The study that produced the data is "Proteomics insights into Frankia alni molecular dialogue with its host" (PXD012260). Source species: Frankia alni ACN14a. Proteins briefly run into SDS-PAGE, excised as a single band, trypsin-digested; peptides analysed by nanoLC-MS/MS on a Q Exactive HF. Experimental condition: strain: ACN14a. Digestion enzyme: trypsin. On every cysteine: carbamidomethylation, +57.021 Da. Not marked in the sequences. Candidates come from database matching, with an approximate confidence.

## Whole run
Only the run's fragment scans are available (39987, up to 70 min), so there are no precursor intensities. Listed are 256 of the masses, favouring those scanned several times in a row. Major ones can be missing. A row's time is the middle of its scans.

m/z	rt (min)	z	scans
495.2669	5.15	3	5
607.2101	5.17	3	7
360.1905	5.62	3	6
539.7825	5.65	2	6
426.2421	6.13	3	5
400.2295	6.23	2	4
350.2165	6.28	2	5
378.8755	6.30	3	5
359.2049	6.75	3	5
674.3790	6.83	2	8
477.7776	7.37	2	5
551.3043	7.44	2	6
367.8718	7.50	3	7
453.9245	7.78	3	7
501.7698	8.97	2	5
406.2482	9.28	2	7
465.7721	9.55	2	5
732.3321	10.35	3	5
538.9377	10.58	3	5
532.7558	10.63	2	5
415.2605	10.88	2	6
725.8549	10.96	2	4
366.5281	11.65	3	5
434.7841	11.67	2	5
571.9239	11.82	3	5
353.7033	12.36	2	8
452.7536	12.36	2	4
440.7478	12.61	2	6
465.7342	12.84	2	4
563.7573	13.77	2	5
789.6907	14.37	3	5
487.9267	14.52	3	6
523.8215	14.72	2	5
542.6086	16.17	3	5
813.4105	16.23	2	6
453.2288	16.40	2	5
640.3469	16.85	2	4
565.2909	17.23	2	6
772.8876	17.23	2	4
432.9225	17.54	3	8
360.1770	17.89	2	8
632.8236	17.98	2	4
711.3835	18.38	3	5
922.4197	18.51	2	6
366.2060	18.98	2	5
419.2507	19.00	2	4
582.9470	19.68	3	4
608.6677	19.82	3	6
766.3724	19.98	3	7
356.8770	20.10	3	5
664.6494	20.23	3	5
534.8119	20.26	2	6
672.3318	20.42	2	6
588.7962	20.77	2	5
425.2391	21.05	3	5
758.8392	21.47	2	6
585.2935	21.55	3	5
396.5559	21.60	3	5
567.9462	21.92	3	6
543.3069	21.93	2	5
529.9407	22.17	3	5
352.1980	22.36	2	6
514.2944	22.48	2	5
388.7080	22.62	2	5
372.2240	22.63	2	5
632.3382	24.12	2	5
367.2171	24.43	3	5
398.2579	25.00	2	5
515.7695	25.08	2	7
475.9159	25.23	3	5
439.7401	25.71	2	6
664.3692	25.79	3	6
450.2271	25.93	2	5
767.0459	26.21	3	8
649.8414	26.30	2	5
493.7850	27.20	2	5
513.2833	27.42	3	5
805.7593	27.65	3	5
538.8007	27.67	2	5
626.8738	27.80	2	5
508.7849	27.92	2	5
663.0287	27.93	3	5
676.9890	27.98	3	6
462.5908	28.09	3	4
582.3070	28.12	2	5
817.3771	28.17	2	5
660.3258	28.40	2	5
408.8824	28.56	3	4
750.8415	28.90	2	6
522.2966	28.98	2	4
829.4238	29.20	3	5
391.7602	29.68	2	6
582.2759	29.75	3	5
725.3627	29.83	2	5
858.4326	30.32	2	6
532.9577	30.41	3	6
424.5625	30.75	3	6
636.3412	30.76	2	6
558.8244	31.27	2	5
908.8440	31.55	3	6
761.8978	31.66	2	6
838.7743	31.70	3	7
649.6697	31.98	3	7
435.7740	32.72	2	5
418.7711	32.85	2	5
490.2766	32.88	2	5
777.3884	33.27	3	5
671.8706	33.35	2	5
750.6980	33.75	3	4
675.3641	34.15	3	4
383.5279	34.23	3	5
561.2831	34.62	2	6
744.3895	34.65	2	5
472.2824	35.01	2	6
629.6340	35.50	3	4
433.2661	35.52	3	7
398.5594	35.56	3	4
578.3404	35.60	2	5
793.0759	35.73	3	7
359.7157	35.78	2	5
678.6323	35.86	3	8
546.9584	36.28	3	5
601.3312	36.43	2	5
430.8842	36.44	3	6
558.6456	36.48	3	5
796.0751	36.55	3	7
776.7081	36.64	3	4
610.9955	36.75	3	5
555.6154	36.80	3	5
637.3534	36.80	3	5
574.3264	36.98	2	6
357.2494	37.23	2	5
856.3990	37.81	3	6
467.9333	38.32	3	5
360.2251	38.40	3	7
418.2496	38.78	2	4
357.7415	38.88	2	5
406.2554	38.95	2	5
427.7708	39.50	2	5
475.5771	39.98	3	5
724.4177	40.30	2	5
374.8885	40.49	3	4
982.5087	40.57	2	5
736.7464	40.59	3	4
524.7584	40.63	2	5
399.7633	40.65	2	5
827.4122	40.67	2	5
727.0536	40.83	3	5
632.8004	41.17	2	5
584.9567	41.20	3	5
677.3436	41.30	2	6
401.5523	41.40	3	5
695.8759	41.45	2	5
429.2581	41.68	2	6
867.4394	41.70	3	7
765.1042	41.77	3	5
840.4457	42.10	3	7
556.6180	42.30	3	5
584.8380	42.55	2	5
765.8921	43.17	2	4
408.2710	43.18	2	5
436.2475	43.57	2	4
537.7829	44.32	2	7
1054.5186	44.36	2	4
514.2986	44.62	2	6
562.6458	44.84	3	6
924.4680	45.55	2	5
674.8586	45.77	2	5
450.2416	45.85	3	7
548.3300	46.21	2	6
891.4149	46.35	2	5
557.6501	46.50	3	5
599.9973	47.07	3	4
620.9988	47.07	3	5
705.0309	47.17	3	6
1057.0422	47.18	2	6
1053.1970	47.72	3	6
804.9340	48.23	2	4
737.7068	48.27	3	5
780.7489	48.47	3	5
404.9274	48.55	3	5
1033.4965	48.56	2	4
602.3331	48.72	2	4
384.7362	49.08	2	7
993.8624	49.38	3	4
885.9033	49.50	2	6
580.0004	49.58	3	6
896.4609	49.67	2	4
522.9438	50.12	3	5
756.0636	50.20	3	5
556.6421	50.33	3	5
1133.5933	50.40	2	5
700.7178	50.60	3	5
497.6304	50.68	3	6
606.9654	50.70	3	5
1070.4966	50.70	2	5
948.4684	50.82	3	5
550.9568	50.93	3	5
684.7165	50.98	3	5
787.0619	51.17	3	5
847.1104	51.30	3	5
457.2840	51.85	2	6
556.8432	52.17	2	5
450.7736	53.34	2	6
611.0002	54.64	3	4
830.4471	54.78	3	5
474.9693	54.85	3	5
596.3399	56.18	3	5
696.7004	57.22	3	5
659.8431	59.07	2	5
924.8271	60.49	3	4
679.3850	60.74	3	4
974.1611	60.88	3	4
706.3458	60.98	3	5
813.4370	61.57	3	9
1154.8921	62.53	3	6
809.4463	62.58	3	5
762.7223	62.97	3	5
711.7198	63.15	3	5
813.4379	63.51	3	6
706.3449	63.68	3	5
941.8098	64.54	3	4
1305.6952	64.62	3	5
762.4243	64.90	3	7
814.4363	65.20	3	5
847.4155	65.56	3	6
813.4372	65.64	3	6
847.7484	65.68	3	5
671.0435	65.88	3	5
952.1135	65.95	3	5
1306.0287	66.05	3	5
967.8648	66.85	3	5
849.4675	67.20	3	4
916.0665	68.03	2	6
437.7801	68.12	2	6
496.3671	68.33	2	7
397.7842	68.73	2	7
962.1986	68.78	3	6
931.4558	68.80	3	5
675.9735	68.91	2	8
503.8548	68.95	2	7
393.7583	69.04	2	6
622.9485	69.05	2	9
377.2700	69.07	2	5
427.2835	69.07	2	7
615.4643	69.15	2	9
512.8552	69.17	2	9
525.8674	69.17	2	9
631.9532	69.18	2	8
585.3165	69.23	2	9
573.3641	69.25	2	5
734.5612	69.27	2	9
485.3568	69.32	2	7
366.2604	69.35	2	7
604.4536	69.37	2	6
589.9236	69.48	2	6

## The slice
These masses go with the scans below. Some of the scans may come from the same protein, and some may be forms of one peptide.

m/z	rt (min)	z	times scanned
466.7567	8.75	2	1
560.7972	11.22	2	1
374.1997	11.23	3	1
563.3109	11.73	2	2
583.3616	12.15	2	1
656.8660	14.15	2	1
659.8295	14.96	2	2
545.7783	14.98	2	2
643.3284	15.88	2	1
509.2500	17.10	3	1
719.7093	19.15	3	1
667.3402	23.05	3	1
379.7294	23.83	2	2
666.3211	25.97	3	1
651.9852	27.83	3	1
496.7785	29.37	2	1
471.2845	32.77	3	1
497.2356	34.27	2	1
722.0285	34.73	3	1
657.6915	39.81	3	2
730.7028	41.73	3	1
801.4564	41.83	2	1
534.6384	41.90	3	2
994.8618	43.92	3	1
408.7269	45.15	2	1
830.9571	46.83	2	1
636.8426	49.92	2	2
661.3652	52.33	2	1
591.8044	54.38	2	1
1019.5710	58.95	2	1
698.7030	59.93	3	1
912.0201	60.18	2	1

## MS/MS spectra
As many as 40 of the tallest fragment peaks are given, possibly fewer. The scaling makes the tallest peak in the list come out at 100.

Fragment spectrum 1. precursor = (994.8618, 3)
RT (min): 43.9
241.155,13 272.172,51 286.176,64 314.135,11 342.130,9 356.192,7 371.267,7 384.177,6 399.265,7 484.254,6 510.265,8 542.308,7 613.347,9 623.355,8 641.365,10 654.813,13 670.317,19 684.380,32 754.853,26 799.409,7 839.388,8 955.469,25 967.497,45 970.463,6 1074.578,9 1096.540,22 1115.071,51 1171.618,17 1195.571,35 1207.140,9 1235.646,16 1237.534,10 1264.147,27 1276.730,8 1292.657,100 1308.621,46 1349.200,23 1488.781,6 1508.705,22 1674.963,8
Putative peptide: TALIGGGALPARPTPVTTPDEPADAAAAQPR 0.99
Labelled peaks: 272.172 y2, 542.308 y5, 613.347 y6, 684.380 y7, 799.409 y8, 967.497 y10, 484.254 y10²⁺, 1096.540 y11, 1308.621 y13, 654.813 y13²⁺, 1115.071 y22²⁺, 1171.618 y23²⁺, 1207.140 y24²⁺, 1235.646 y25²⁺, 1264.147 y26²⁺, 1292.657 y27²⁺, 1349.200 y28²⁺, 286.176 b3, 399.265 b4, 641.365 b8, 1276.730 b14, 1674.963 b18, 623.355 b8-H2O, 371.267 a4, 314.135 internal TPD, 342.130 internal PDE

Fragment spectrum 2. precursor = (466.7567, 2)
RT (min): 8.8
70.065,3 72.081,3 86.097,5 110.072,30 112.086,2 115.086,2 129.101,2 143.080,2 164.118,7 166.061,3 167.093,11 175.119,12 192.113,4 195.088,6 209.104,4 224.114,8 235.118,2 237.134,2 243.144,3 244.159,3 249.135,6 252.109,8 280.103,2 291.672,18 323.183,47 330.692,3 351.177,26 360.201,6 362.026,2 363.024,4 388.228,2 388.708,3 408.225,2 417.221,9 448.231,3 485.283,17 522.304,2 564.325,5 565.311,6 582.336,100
Putative peptide: VGGHPPGGVR 0.99
Labelled peaks: 175.119 y1, 388.228 y4, 485.283 y5, 243.144 y5²⁺, 582.336 y6, 291.672 y6²⁺, 360.201 y7²⁺, 388.708 y8²⁺, 417.221 y9²⁺, 351.177 b4, 448.231 b5, 565.311 y6-NH3, 129.101 a2, 323.183 a4, 167.093 internal GH-CO, 195.088 internal GH, 235.118 internal HP, 252.109 internal GGH, 408.225 internal PPGGV, 70.065 immonium P, 72.081 immonium V, 110.072 immonium H, 112.086 immonium R-NH3

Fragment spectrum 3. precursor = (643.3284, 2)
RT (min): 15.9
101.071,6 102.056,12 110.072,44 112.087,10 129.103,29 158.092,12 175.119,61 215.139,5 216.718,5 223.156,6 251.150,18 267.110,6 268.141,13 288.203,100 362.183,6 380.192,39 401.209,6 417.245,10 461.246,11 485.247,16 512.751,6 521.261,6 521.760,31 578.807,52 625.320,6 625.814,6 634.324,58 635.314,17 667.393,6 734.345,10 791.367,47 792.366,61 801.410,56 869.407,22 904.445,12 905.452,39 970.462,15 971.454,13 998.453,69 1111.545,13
Putative peptide: EAGARPSAEELR 0.90
Labelled peaks: 175.119 y1, 288.203 y2, 417.245 y3, 801.410 y7, 401.209 y7²⁺, 578.807 y11²⁺, 485.247 b5, 869.407 b9, 998.453 b10, 1111.545 b11, 158.092 y1-NH3, 102.056 a1, 970.462 a10, 634.324 precursor-H2O²⁺, 112.087 immonium R-NH3

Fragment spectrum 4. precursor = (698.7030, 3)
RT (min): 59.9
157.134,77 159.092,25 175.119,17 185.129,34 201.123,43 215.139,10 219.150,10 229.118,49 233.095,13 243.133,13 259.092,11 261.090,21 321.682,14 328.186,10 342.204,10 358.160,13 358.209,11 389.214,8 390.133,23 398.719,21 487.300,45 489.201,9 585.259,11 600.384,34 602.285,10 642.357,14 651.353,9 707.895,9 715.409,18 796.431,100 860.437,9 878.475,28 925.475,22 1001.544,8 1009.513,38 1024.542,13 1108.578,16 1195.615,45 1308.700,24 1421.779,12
Putative peptide: AIMEEVLLSVMYDIPSRK 0.99
Labelled peaks: 487.300 y4, 600.384 y5, 715.409 y6, 358.209 y6²⁺, 878.475 y7, 1009.513 y8, 1108.578 y9, 1195.615 y10, 1308.700 y11, 1421.779 y12, 185.129 b2, 157.134 a2, 201.123 internal LS, 229.118 internal EV, 233.095 internal ME-CO, 259.092 internal EE, 261.090 internal ME, 342.204 internal EVL, 358.160 internal EEV, 390.133 internal MEE, 489.201 internal MEEV

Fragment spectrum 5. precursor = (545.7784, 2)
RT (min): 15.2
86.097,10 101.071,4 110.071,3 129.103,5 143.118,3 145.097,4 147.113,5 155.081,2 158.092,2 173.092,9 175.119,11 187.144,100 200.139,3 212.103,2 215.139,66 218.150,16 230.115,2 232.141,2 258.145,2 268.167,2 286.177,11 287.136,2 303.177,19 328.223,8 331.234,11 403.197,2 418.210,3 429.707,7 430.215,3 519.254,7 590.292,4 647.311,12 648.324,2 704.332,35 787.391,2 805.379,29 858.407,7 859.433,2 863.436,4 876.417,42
Putative peptide: TLATGGATDAGR 0.99
Labelled peaks: 175.119 y1, 232.141 y2, 303.177 y3, 418.210 y4, 519.254 y5, 590.292 y6, 647.311 y7, 704.332 y8, 805.379 y9, 403.197 y9²⁺, 876.417 y10, 215.139 b2, 286.177 b3, 158.092 y1-NH3, 287.136 y6-NH3²⁺, 858.407 y10-H2O, 429.707 y10-H2O²⁺, 268.167 b3-H2O, 187.144 a2, 145.097 internal AT-CO, 155.081 internal AT-H2O, 173.092 internal AT, 212.103 internal ATG-H2O, 230.115 internal ATG, 86.097 immonium L/I

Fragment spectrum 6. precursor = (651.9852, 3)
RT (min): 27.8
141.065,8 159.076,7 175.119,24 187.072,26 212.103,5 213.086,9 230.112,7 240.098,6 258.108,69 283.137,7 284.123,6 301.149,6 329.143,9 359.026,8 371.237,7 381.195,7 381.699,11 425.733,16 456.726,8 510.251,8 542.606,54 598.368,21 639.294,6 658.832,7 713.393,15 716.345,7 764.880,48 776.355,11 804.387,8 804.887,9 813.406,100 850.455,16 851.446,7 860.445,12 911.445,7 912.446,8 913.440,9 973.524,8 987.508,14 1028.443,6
Putative peptide: ADAAPPDESLHHDLNPVR 0.99
Labelled peaks: 175.119 y1, 371.237 y3, 598.368 y5, 713.393 y6, 850.455 y7, 425.733 y7²⁺, 987.508 y8, 658.832 y11²⁺, 716.345 y12²⁺, 764.880 y13²⁺, 813.406 y14²⁺, 187.072 b2, 258.108 b3, 329.143 b4, 804.887 y14-NH3²⁺, 240.098 b3-H2O, 159.076 a2, 230.112 a3, 301.149 a4, 212.103 internal NP, 213.086 internal PD

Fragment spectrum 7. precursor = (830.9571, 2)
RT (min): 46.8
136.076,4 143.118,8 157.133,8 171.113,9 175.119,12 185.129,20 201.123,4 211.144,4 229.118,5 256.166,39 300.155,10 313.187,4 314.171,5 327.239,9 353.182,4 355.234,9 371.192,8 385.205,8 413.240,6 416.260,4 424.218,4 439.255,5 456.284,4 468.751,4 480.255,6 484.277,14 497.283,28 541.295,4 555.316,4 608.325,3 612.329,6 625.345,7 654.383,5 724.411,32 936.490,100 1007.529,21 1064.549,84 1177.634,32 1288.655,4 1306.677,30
Putative peptide: ALAVELGAPDVQPGPAR 0.99
Labelled peaks: 175.119 y1, 497.283 y5, 625.345 y6, 724.411 y7, 936.490 y9, 468.751 y9²⁺, 1007.529 y10, 1064.549 y11, 1177.634 y12, 1306.677 y13, 185.129 b2, 256.166 b3, 355.234 b4, 484.277 b5, 654.383 b7, 480.255 y5-NH3, 1288.655 y13-H2O, 157.133 a2, 327.239 a4, 456.284 a5, 143.118 internal AV-CO, 171.113 internal AV, 201.123 internal VE-CO, 229.118 internal VE, 300.155 internal AVE, 371.192 internal ELGA, 413.240 internal LAVE

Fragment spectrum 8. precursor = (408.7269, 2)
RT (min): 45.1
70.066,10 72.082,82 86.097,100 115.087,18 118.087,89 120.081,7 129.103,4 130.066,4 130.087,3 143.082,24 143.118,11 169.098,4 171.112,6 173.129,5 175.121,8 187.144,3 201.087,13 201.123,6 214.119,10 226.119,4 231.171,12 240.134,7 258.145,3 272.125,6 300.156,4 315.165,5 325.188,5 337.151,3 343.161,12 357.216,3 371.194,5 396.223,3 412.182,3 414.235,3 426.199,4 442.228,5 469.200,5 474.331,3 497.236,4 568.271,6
Putative peptide: AAAEVGSLV 0.99
Labelled peaks: 118.087 y1, 231.171 y2, 143.082 b2, 214.119 b3, 343.161 b4, 442.228 b5, 357.216 y4-H2O, 568.271 b7-H2O, 115.087 a2, 315.165 a4, 414.235 a5, 173.129 internal SL-CO, 201.087 internal AE, 201.123 internal SL, 240.134 internal GSL-H2O, 258.145 internal GSL, 272.125 internal AAE, 300.156 internal AEV, 371.194 internal AAEV, 72.082 immonium V, 86.097 immonium L/I

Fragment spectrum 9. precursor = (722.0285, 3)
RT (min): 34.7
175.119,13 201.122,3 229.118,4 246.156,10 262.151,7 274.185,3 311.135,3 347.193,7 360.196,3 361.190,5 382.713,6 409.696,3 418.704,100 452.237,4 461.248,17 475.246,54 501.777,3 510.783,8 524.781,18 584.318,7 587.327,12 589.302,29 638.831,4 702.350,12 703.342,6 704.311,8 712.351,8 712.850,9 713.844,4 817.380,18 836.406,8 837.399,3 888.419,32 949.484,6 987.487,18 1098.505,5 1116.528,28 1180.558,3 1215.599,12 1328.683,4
Putative peptide: LRDAAGHDLVEVADDQVNAR 0.99
Labelled peaks: 175.119 y1, 246.156 y2, 360.196 y3, 587.327 y5, 702.350 y6, 817.380 y7, 888.419 y8, 987.487 y9, 1116.528 y10, 1215.599 y11, 1328.683 y12, 584.318 b6, 361.190 b7²⁺, 836.406 b8, 418.704 b8²⁺, 949.484 b9, 475.246 b9²⁺, 524.781 b10²⁺, 589.302 b11²⁺, 638.831 b12²⁺, 713.844 y13-NH3²⁺, 409.696 b8-H2O²⁺, 201.122 internal DL-CO, 229.118 internal DL

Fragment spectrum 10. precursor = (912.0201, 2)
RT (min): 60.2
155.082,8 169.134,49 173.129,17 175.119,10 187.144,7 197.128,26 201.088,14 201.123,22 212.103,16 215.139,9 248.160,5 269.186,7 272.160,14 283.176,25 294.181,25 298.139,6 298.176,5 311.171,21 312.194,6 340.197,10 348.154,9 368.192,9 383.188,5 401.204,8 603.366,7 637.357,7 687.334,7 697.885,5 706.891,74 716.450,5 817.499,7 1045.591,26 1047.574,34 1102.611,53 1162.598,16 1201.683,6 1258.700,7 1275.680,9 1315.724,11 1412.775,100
Putative peptide: LTPVPGGVGPMTIAMLLR 0.99
Labelled peaks: 175.119 y1, 603.366 y5, 716.450 y6, 817.499 y7, 1045.591 y9, 1102.611 y10, 1201.683 y11, 1258.700 y12, 1315.724 y13, 1412.775 y14, 706.891 y14²⁺, 215.139 b2, 312.194 b3, 697.885 y14-H2O²⁺, 197.128 b2-H2O, 294.181 b3-H2O, 187.144 a2, 155.082 internal PG, 212.103 internal PGG, 298.176 internal TPV, 311.171 internal VPGG, 368.192 internal PGGVG
Probable co-eluting peptide: SLAEFLDPAEIFEITK/2 at m/z 911.98, with 201.123 b2, 248.160 y2, 272.160 b3, 401.204 b4, 637.357 y5, 1047.574 y9, 1162.598 y10, 1275.680 y11

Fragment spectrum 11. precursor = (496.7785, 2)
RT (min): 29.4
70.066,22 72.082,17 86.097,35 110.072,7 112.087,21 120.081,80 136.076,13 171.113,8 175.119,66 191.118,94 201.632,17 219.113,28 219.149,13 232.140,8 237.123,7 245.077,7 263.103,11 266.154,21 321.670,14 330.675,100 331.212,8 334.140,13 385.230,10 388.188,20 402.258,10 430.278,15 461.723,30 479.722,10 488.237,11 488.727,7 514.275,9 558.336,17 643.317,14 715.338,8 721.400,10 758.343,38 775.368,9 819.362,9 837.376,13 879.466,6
Putative peptide: LGTYQVVGR 0.99
Labelled peaks: 175.119 y1, 232.140 y2, 331.212 y3, 430.278 y4, 558.336 y5, 721.400 y6, 879.466 y8, 171.113 b2, 72.082 immonium V, 86.097 immonium L/I, 112.087 immonium R-NH3, 136.076 immonium Y

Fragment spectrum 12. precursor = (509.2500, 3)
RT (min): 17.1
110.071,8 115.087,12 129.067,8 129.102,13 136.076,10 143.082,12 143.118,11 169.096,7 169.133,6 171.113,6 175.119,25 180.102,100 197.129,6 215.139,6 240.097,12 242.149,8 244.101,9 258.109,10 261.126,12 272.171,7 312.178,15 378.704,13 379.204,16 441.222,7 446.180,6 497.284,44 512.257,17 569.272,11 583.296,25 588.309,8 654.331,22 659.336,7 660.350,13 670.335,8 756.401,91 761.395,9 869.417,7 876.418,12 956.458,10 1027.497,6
Putative peptide: AGLEQASSQAAAEHR 0.99
Labelled peaks: 175.119 y1, 312.178 y2, 441.222 y3, 512.257 y4, 583.296 y5, 654.331 y6, 869.417 y8, 956.458 y9, 1027.497 y10, 129.067 b2, 242.149 b3, 569.272 y11-H2O²⁺, 110.071 immonium H
Probable co-eluting peptide: AADTYPQPR/2 at m/z 509.75, with 143.082 b2, 258.109 b3, 272.171 y2, 497.284 y4, 660.350 y5, 761.395 y6, 876.418 y7

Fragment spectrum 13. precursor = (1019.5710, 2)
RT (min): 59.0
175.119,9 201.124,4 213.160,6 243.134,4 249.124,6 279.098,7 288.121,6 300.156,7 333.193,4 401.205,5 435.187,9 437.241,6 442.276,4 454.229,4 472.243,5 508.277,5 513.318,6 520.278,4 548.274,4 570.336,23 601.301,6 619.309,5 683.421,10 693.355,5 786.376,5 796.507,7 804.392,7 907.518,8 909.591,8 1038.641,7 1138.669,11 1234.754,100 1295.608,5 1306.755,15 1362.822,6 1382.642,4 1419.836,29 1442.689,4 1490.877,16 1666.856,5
Putative peptide: FTGELAGQPVELLLGPVAAR 0.99
Labelled peaks: 175.119 y1, 513.318 y5, 570.336 y6, 683.421 y7, 796.507 y8, 909.591 y9, 1038.641 y10, 1234.754 y12, 1362.822 y13, 1419.836 y14, 1490.877 y15, 249.124 b2, 435.187 b4, 548.274 b5, 619.309 b6, 804.392 b8, 601.301 b6-H2O, 786.376 b8-H2O, 520.278 a5, 243.134 internal EL, 288.121 internal TGE, 300.156 internal GEL, 401.205 internal TGEL, 454.229 internal QPVE

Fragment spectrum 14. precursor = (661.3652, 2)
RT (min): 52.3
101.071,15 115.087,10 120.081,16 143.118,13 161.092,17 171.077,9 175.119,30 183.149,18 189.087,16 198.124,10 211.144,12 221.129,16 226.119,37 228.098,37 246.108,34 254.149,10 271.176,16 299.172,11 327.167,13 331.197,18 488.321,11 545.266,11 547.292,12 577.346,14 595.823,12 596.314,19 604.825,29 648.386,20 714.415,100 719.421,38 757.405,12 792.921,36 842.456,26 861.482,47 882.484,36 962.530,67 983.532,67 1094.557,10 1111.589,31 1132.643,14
Putative peptide: LPQTYAAFAALR 0.99
Labelled peaks: 175.119 y1, 577.346 y5, 648.386 y6, 719.421 y7, 882.484 y8, 983.532 y9, 1111.589 y10, 604.825 y11²⁺, 211.144 b2, 271.176 y2-NH3, 1094.557 y10-NH3, 547.292 y10-H2O²⁺, 595.823 y11-H2O²⁺, 596.314 y11-NH3²⁺, 183.149 a2, 327.167 internal PQT, 101.071 immonium Q, 120.081 immonium F

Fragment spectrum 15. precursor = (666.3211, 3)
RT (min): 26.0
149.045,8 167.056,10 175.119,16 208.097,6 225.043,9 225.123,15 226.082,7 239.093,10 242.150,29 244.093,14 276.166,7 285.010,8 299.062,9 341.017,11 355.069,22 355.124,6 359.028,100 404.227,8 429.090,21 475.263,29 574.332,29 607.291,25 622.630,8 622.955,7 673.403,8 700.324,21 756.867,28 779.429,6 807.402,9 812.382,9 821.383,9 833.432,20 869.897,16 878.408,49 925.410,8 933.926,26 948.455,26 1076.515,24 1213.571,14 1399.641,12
Putative peptide: IQNELGEHQDCVVAQTR 0.99
Labelled peaks: 175.119 y1, 276.166 y2, 404.227 y3, 475.263 y4, 574.332 y5, 673.403 y6, 833.432 y7, 948.455 y8, 1076.515 y9, 1213.571 y10, 607.291 y10²⁺, 1399.641 y12, 700.324 y12²⁺, 756.867 y13²⁺, 821.383 y14²⁺, 878.408 y15²⁺, 242.150 b2, 812.382 y14-H2O²⁺, 869.897 y15-NH3²⁺, 933.926 y16-NH3²⁺, 225.123 b2-NH3, 226.082 internal NE-H2O, 244.093 internal NE

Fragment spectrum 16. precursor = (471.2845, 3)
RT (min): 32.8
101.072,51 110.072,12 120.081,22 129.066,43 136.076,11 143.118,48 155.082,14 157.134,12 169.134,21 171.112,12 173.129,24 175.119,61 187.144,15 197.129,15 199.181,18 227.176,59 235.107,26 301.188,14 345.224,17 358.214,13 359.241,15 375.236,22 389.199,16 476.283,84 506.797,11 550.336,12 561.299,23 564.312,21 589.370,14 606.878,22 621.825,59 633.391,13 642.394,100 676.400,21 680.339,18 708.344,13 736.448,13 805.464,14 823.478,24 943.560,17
Putative peptide: GAALRPVASITTVR 0.99
Labelled peaks: 175.119 y1, 375.236 y3, 476.283 y4, 589.370 y5, 676.400 y6, 943.560 y9, 550.336 y10²⁺, 606.878 y11²⁺, 642.394 y12²⁺, 129.066 b2, 736.448 b8, 823.478 b9, 633.391 y12-H2O²⁺, 805.464 b9-H2O, 101.072 a2, 143.118 internal VA-CO, 169.134 internal PV-CO, 171.112 internal VA, 197.129 internal PV

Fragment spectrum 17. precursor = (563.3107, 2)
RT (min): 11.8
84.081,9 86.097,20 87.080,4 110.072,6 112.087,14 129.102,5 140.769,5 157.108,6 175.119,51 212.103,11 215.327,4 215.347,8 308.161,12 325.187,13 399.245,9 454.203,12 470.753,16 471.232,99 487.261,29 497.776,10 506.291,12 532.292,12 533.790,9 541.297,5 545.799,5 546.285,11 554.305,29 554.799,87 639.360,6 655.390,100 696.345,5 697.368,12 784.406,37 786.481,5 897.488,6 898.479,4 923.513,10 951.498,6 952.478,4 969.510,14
Putative peptide: RAQDPQLAAR 0.90
Labelled peaks: 175.119 y1, 655.390 y6, 898.479 y8, 969.510 y9, 471.232 b4, 696.345 b6, 951.498 b9, 157.108 y1-H2O, 952.478 y9-NH3, 454.203 b4-NH3, 923.513 a9, 554.305 precursor-H2O²⁺, 554.799 precursor-NH3²⁺, 86.097 immonium L/I, 112.087 immonium R-NH3

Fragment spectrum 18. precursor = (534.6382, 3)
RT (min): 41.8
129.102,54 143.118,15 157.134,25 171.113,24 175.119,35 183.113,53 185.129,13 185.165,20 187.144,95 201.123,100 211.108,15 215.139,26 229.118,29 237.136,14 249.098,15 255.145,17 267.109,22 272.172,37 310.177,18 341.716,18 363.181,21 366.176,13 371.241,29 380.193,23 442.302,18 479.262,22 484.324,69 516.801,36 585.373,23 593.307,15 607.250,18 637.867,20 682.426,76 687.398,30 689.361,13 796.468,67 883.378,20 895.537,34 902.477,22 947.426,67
Putative peptide: EVVLEHVNPTLVPR 0.99
Labelled peaks: 175.119 y1, 272.172 y2, 371.241 y3, 484.324 y4, 585.373 y5, 682.426 y6, 341.716 y6²⁺, 796.468 y7, 895.537 y8, 516.801 y9²⁺, 637.867 y11²⁺, 687.398 y12²⁺, 229.118 b2, 255.145 y2-NH3, 211.108 b2-H2O, 310.177 b3-H2O, 689.361 b6-H2O, 902.477 b8-H2O, 201.123 a2, 187.144 internal TL-CO, 215.139 internal TL, 237.136 internal HV, 249.098 internal EH-H2O, 267.109 internal EH, 366.176 internal EHV, 380.193 internal LEH, 479.262 internal VLEH

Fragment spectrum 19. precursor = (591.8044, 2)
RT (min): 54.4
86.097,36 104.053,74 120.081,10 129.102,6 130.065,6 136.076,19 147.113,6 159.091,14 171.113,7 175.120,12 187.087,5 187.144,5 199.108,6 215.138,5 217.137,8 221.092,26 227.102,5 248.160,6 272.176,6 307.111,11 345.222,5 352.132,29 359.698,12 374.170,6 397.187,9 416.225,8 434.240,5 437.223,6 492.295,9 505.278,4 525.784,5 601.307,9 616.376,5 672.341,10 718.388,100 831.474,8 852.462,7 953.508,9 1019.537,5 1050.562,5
Putative peptide: YGMIPEFIGR 0.99
Labelled peaks: 175.120 y1, 345.222 y3, 492.295 y4, 718.388 y6, 359.698 y6²⁺, 831.474 y7, 1019.537 y9, 221.092 b2, 352.132 b3, 171.113 internal IG, 199.108 internal PE-CO, 227.102 internal PE, 374.170 internal PEF, 86.097 immonium L/I, 104.053 immonium M, 120.081 immonium F, 136.076 immonium Y

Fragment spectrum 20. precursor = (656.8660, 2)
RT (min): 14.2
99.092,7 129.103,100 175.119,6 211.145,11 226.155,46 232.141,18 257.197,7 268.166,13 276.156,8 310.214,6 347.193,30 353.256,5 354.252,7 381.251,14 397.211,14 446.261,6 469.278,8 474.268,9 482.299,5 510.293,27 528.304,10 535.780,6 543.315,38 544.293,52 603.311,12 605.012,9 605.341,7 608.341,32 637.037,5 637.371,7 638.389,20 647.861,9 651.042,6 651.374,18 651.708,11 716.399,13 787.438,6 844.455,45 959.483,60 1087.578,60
Putative peptide: PKKDGAIEIEGR 0.99
Labelled peaks: 175.119 y1, 232.141 y2, 474.268 y4, 603.311 y5, 716.399 y6, 787.438 y7, 844.455 y8, 959.483 y9, 1087.578 y10, 544.293 y10²⁺, 608.341 y11²⁺, 226.155 b2, 354.252 b3, 469.278 b4, 535.780 y10-NH3²⁺, 647.861 precursor-H2O²⁺, 257.197 internal KK

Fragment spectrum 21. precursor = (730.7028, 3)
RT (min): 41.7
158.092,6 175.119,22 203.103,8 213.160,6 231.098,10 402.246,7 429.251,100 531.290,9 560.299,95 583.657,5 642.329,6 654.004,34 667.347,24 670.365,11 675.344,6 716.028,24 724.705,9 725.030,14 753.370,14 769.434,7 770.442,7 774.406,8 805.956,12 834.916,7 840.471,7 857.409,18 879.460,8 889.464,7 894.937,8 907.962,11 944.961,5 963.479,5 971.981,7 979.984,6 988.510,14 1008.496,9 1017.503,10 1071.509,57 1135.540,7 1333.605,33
Putative peptide: TEQGLRGDVDFDAVREVAGR 0.90
Labelled peaks: 175.119 y1, 402.246 y4, 531.290 y5, 429.251 y8²⁺, 560.299 y10²⁺, 667.347 y12²⁺, 753.370 y14²⁺, 654.004 y18³⁺, 231.098 b2, 857.409 b8, 1071.509 b10, 1333.605 b12, 894.937 b16²⁺, 979.984 b18²⁺, 1008.496 b19²⁺, 158.092 y1-NH3, 670.365 y6-NH3, 769.434 y7-NH3, 840.471 y8-NH3, 907.962 y17-NH3²⁺, 203.103 a2, 724.705 precursor-H2O³⁺, 725.030 precursor-NH3³⁺

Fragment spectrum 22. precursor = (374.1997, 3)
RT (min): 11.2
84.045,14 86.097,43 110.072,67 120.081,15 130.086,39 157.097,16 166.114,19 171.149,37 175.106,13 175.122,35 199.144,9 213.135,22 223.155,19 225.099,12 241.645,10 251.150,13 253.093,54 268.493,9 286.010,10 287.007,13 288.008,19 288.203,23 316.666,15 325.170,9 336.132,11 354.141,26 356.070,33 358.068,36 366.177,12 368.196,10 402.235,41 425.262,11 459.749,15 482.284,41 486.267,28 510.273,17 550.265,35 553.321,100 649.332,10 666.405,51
Putative peptide: TTDHIAGHLR 0.99
Labelled peaks: 175.122 y1, 288.203 y2, 425.262 y3, 213.135 y3²⁺, 482.284 y4, 241.645 y4²⁺, 553.321 y5, 666.405 y6, 402.235 y7²⁺, 268.493 y7³⁺, 459.749 y8²⁺, 510.273 y9²⁺, 550.265 b5-H2O, 175.106 a2, 368.196 precursor-H2O³⁺, 223.155 internal HI-CO, 225.099 internal DH-CO, 251.150 internal HI, 253.093 internal DH, 336.132 internal TDH-H2O, 354.141 internal TDH, 366.177 internal DHI, 86.097 immonium L/I, 110.072 immonium H

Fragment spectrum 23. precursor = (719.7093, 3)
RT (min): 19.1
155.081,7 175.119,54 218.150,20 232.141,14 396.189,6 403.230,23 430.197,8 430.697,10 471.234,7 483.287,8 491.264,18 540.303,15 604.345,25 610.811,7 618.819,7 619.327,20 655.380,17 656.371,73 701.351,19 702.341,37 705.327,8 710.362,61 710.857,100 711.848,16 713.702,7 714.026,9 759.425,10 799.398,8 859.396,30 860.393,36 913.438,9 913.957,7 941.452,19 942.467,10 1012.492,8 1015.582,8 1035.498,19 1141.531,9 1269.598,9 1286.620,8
Putative peptide: RVQAGGSGGGGGAEGAKAEVELAK isolated at M+1 0.90
Labelled peaks: 218.150 y2, 759.425 y7, 1015.582 y10, 941.452 b12, 471.234 b12²⁺, 1012.492 b13, 1141.531 b14, 1269.598 b16, 799.398 b19²⁺, 913.438 b21²⁺, 942.467 y22-NH3²⁺, 713.702 precursor-NH3³⁺

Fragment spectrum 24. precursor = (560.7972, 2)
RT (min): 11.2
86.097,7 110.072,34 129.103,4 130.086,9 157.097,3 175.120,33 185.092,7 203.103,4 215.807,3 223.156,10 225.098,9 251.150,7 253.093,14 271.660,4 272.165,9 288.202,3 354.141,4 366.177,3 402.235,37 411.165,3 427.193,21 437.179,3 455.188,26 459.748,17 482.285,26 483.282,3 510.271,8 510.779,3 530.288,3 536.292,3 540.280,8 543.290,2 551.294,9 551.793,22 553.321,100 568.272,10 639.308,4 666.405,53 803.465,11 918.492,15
The same neutral mass as scan 22, at another charge and at about the same time. Recurring here: scan 22's y1, y2, y4, y5, y6, y7²⁺, y8²⁺ and y9²⁺.
Putative peptide: TTDHIAGHLR 0.99
Labelled peaks: 175.120 y1, 288.202 y2, 482.285 y4, 553.321 y5, 666.405 y6, 803.465 y7, 402.235 y7²⁺, 918.492 y8, 459.748 y8²⁺, 510.271 y9²⁺, 203.103 b2, 455.188 b4, 568.272 b5, 639.308 b6, 536.292 y5-NH3, 185.092 b2-H2O, 437.179 b4-H2O, 427.193 a4, 540.280 a5, 551.793 precursor-H2O²⁺, 223.156 internal HI-CO, 225.098 internal DH-CO, 251.150 internal HI, 253.093 internal DH, 354.141 internal TDH, 366.177 internal DHI, 86.097 immonium L/I, 110.072 immonium H

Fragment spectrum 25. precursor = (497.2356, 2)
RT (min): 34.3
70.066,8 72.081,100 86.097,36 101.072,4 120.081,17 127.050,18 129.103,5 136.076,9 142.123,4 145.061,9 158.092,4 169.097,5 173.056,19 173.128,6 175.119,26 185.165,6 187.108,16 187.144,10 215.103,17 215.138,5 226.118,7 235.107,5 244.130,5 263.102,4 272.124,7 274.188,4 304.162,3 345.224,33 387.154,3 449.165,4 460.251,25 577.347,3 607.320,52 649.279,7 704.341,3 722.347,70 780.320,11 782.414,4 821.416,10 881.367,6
Putative peptide: GDVDFDAVR 0.99
Labelled peaks: 175.119 y1, 274.188 y2, 345.224 y3, 460.251 y4, 607.320 y5, 304.162 y5²⁺, 722.347 y6, 821.416 y7, 173.056 b2, 272.124 b3, 387.154 b4, 158.092 y1-NH3, 704.341 y6-H2O, 145.061 a2, 244.130 a3, 187.108 internal DV-CO, 215.103 internal DV, 235.107 internal DF-CO, 263.102 internal DF, 449.165 internal DFDA, 72.081 immonium V, 120.081 immonium F

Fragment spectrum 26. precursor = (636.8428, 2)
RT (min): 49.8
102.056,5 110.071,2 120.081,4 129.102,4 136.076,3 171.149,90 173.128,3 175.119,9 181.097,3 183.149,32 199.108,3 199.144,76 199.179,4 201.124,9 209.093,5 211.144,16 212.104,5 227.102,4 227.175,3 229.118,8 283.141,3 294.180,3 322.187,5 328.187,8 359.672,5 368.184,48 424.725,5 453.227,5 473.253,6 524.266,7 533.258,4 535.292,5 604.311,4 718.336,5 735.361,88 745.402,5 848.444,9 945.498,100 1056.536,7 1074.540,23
Putative peptide: VVEPLPNAMFR 0.99
Labelled peaks: 175.119 y1, 322.187 y2, 453.227 y3, 524.266 y4, 735.361 y6, 368.184 y6²⁺, 848.444 y7, 424.725 y7²⁺, 945.498 y8, 473.253 y8²⁺, 1074.540 y9, 199.144 b2, 328.187 b3, 718.336 y6-NH3, 359.672 y6-NH3²⁺, 1056.536 y9-H2O, 171.149 a2, 183.149 internal PL-CO, 199.108 internal EP-CO, 201.124 internal VE-CO, 209.093 internal EP-H2O, 211.144 internal PL, 212.104 internal PN, 227.102 internal EP, 229.118 internal VE, 283.141 internal PNA, 102.056 immonium E, 120.081 immonium F

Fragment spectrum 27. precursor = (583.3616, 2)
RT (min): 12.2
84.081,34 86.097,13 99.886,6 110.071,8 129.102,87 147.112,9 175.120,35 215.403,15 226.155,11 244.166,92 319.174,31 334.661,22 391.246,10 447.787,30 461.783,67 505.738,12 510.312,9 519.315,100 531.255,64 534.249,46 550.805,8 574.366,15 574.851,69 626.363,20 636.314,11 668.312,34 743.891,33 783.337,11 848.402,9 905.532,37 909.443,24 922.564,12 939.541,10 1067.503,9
Putative peptide: ARRPAGTVLPK 0.55
Labelled peaks: 147.112 y1, 244.166 y2, 922.564 b9, 461.783 b9²⁺, 510.312 b10²⁺, 129.102 y1-H2O, 226.155 y2-H2O, 905.532 b9-NH3, 574.366 precursor-H2O²⁺, 574.851 precursor-NH3²⁺, 84.081 immonium K-NH3, 86.097 immonium L/I
Probable co-eluting peptide: VGGGLDHPDGSR/2 at m/z 583.78, with 175.120 y1, 319.174 y3, 531.255 y5, 636.314 b7, 668.312 y6, 783.337 y7

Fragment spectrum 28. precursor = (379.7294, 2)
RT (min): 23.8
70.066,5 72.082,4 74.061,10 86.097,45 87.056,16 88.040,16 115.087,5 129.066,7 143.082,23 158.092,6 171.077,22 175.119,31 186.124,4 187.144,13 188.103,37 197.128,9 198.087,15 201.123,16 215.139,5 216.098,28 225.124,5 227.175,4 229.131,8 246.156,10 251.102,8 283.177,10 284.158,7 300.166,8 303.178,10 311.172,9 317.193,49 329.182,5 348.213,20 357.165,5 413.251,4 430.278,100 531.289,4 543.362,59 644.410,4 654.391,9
Putative peptide: NTLLAAR 0.99
Labelled peaks: 175.119 y1, 246.156 y2, 317.193 y3, 430.278 y4, 543.362 y5, 644.410 y6, 216.098 b2, 329.182 b3, 158.092 y1-NH3, 229.131 y2-NH3, 300.166 y3-NH3, 413.251 y4-NH3, 198.087 b2-H2O, 311.172 b3-H2O, 87.056 a1, 188.103 a2, 115.087 internal AA-CO, 143.082 internal AA, 187.144 internal TL-CO, 197.128 internal TL-H2O, 215.139 internal TL, 227.175 internal LL, 74.061 immonium T, 86.097 immonium L/I

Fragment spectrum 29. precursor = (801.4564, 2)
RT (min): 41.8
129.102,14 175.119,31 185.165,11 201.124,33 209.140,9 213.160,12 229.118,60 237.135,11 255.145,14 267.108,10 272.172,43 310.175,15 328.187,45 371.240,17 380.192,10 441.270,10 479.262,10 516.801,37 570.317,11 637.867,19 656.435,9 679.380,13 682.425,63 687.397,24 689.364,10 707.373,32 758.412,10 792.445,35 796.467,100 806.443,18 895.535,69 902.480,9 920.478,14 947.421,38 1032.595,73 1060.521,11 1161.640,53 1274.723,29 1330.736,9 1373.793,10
Same neutral mass as scan 18, at another charge and at about the same time. Recurring here: that scan's y2, y3, y6, y7, y8, y9²⁺, y11²⁺ and y12²⁺.
Putative peptide: EVVLEHVNPTLVPR 0.99
Labelled peaks: 175.119 y1, 272.172 y2, 371.240 y3, 682.425 y6, 796.467 y7, 895.535 y8, 1032.595 y9, 516.801 y9²⁺, 1161.640 y10, 1274.723 y11, 637.867 y11²⁺, 1373.793 y12, 687.397 y12²⁺, 229.118 b2, 328.187 b3, 441.270 b4, 570.317 b5, 707.373 b6, 806.443 b7, 920.478 b8, 1330.736 b12, 255.145 y2-NH3, 310.175 b3-H2O, 689.364 b6-H2O, 902.480 b8-H2O, 201.124 a2, 679.380 a6, 792.445 precursor-H2O²⁺, 185.165 internal VL-CO, 209.140 internal HV-CO, 213.160 internal VL, 237.135 internal HV, 267.108 internal EH, 380.192 internal LEH, 479.262 internal VLEH

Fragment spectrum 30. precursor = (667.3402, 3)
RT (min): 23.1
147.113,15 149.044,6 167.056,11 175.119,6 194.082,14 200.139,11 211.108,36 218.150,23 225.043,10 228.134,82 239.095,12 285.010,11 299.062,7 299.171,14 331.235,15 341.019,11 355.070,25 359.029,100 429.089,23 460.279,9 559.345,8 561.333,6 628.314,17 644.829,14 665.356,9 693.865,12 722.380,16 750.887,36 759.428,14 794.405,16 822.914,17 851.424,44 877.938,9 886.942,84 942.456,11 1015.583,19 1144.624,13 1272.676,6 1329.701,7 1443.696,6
Putative peptide: VQAGGSGGGGGAEGAKAEVELAK 0.99
Labelled peaks: 147.113 y1, 218.150 y2, 331.235 y3, 460.279 y4, 559.345 y5, 759.428 y7, 1015.583 y10, 1144.624 y11, 1272.676 y13, 1329.701 y14, 665.356 y14²⁺, 693.865 y15²⁺, 722.380 y16²⁺, 750.887 y17²⁺, 794.405 y18²⁺, 822.914 y19²⁺, 851.424 y20²⁺, 886.942 y21²⁺, 228.134 b2, 299.171 b3, 877.938 y21-H2O²⁺, 942.456 y22-NH3²⁺, 211.108 b2-NH3, 200.139 a2

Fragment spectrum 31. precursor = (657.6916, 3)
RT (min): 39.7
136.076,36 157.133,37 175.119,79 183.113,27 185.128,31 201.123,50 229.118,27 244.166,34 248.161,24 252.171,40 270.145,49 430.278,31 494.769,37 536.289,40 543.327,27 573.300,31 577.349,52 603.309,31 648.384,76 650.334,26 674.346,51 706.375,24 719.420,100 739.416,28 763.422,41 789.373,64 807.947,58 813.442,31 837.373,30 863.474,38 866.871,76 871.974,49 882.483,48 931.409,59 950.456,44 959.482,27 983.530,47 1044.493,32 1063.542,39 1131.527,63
Against scan 14, the neutral mass is about 649.34 Da heavier. Recurring here: scan 14's y1, y5, y6, y7, y8 and y9.
Putative peptide: VEQHRLPQTYAAFAALR 0.99
Labelled peaks: 175.119 y1, 430.278 y4, 577.349 y5, 648.384 y6, 719.420 y7, 882.483 y8, 983.530 y9, 739.416 y13²⁺, 807.947 y14²⁺, 871.974 y15²⁺, 229.118 b2, 650.334 b5, 763.422 b6, 494.769 b8²⁺, 536.289 b9-H2O²⁺, 201.123 a2, 157.133 internal AL-CO, 185.128 internal AL, 136.076 immonium Y

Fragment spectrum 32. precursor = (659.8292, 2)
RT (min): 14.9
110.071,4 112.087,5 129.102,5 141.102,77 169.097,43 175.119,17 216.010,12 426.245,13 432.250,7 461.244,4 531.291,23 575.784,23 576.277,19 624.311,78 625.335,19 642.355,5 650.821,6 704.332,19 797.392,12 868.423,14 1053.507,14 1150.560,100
Putative peptide: APPGGAAGDAQPGPR 0.99
Labelled peaks: 175.119 y1, 426.245 y4, 625.335 y6, 797.392 y8, 868.423 y9, 1053.507 y12, 1150.560 y13, 575.784 y13²⁺, 624.311 y14²⁺, 169.097 b2, 141.102 a2, 650.821 precursor-H2O²⁺, 112.087 immonium R-NH3

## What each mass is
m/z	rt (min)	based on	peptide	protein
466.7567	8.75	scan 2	VGGHPPGGVR	SnoaL-like domain-containing protein (Q0RHC3)
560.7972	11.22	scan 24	TTDHIAGHLR	SnoaL-like domain-containing protein (Q0RHC3)
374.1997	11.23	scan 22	TTDHIAGHLR	SnoaL-like domain-containing protein (Q0RHC3)
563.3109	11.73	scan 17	RAQDPQLAAR	non-specific serine/threonine protein kinase (Q0RG05)
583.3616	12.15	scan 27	ARRPAGTVLPK (uncertain)	CHAD domain-containing protein (Q0RN00), if the peptide is right
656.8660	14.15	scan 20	PKKDGAIEIEGR	infA
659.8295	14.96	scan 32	APPGGAAGDAQPGPR	non-specific serine/threonine protein kinase (Q0RG05)
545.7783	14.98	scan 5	TLATGGATDAGR	non-specific serine/threonine protein kinase (Q0RG05)
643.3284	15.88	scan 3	EAGARPSAEELR	non-specific serine/threonine protein kinase (Q0RG05)
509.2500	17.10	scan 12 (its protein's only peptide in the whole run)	AGLEQASSQAAAEHR	THUMP-like domain-containing protein (Q0RQZ9) (rests on one peptide)
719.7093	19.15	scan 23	RVQAGGSGGGGGAEGAKAEVELAK isolated at M+1	clpX
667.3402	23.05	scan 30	VQAGGSGGGGGAEGAKAEVELAK	clpX
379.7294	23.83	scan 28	NTLLAAR	folD2
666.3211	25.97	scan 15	IQNELGEHQDCVVAQTR	CHAD domain-containing protein (Q0RN00)
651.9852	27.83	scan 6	ADAAPPDESLHHDLNPVR	Uncharacterized protein (Q0RU44)
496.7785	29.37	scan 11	LGTYQVVGR	non-specific serine/threonine protein kinase (Q0RG05)
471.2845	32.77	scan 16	GAALRPVASITTVR	CHAD domain-containing protein (Q0RN00)
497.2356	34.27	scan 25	GDVDFDAVR	folD2
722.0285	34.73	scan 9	LRDAAGHDLVEVADDQVNAR	CHAD domain-containing protein (Q0RN00)
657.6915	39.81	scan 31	VEQHRLPQTYAAFAALR	SnoaL-like domain-containing protein (Q0RHC3)
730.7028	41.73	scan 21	TEQGLRGDVDFDAVREVAGR	folD2
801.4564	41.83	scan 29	EVVLEHVNPTLVPR	clpX
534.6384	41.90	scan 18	EVVLEHVNPTLVPR	clpX
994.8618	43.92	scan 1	TALIGGGALPARPTPVTTPDEPADAAAAQPR	non-specific serine/threonine protein kinase (Q0RG05)
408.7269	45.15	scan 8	AAAEVGSLV	folD2
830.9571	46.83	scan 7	ALAVELGAPDVQPGPAR	CHAD domain-containing protein (Q0RN00)
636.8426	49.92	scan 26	VVEPLPNAMFR	infA
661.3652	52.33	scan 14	LPQTYAAFAALR	SnoaL-like domain-containing protein (Q0RHC3)
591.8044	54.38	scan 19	YGMIPEFIGR	clpX
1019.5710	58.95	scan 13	FTGELAGQPVELLLGPVAAR	CHAD domain-containing protein (Q0RN00)
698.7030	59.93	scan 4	AIMEEVLLSVMYDIPSRK	clpX
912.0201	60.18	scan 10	LTPVPGGVGPMTIAMLLR	folD2

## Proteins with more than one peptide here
- Scans 1, 3, 5, 11, 17 and 32: 6 peptides of non-specific serine/threonine protein kinase (FRAAL4943, Q0RG05). These scans cover residues 42-50, 281-323, 488-502, 559-568 and 660-671 of its 933 residues.
- Scans 2, 14, 22, 24 and 31: 4 peptides of SnoaL-like domain-containing protein (FRAAL4464, Q0RHC3). These scans cover residues 12-31 and 38-54 of its 171 residues.
- Scans 4, 18, 19, 23, 29 and 30: 5 peptides of ATP-dependent Clp protease ATP-binding subunit ClpX (clpX, Q0RPH1). These scans cover residues 95-118, 302-311, 378-395 and 405-418 of its 432 residues.
- Scans 7, 9, 13, 15 and 16: 5 peptides of CHAD domain-containing protein (FRAAL2447, Q0RN00). These scans cover residues 105-118, 123-142, 193-209, 299-318 and 437-453 of its 507 residues. Scan 27 may belong here too.
- Scans 8, 10, 21, 25 and 28: 5 peptides of Bifunctional protein FolD 2 (folD2, Q0RI14). These scans cover residues 235-288 of its 288 residues.
- Scans 20 and 26: 2 peptides of Translation initiation factor IF-1 (infA, Q0RRP8). These scans cover residues 2-24 of its 73 residues.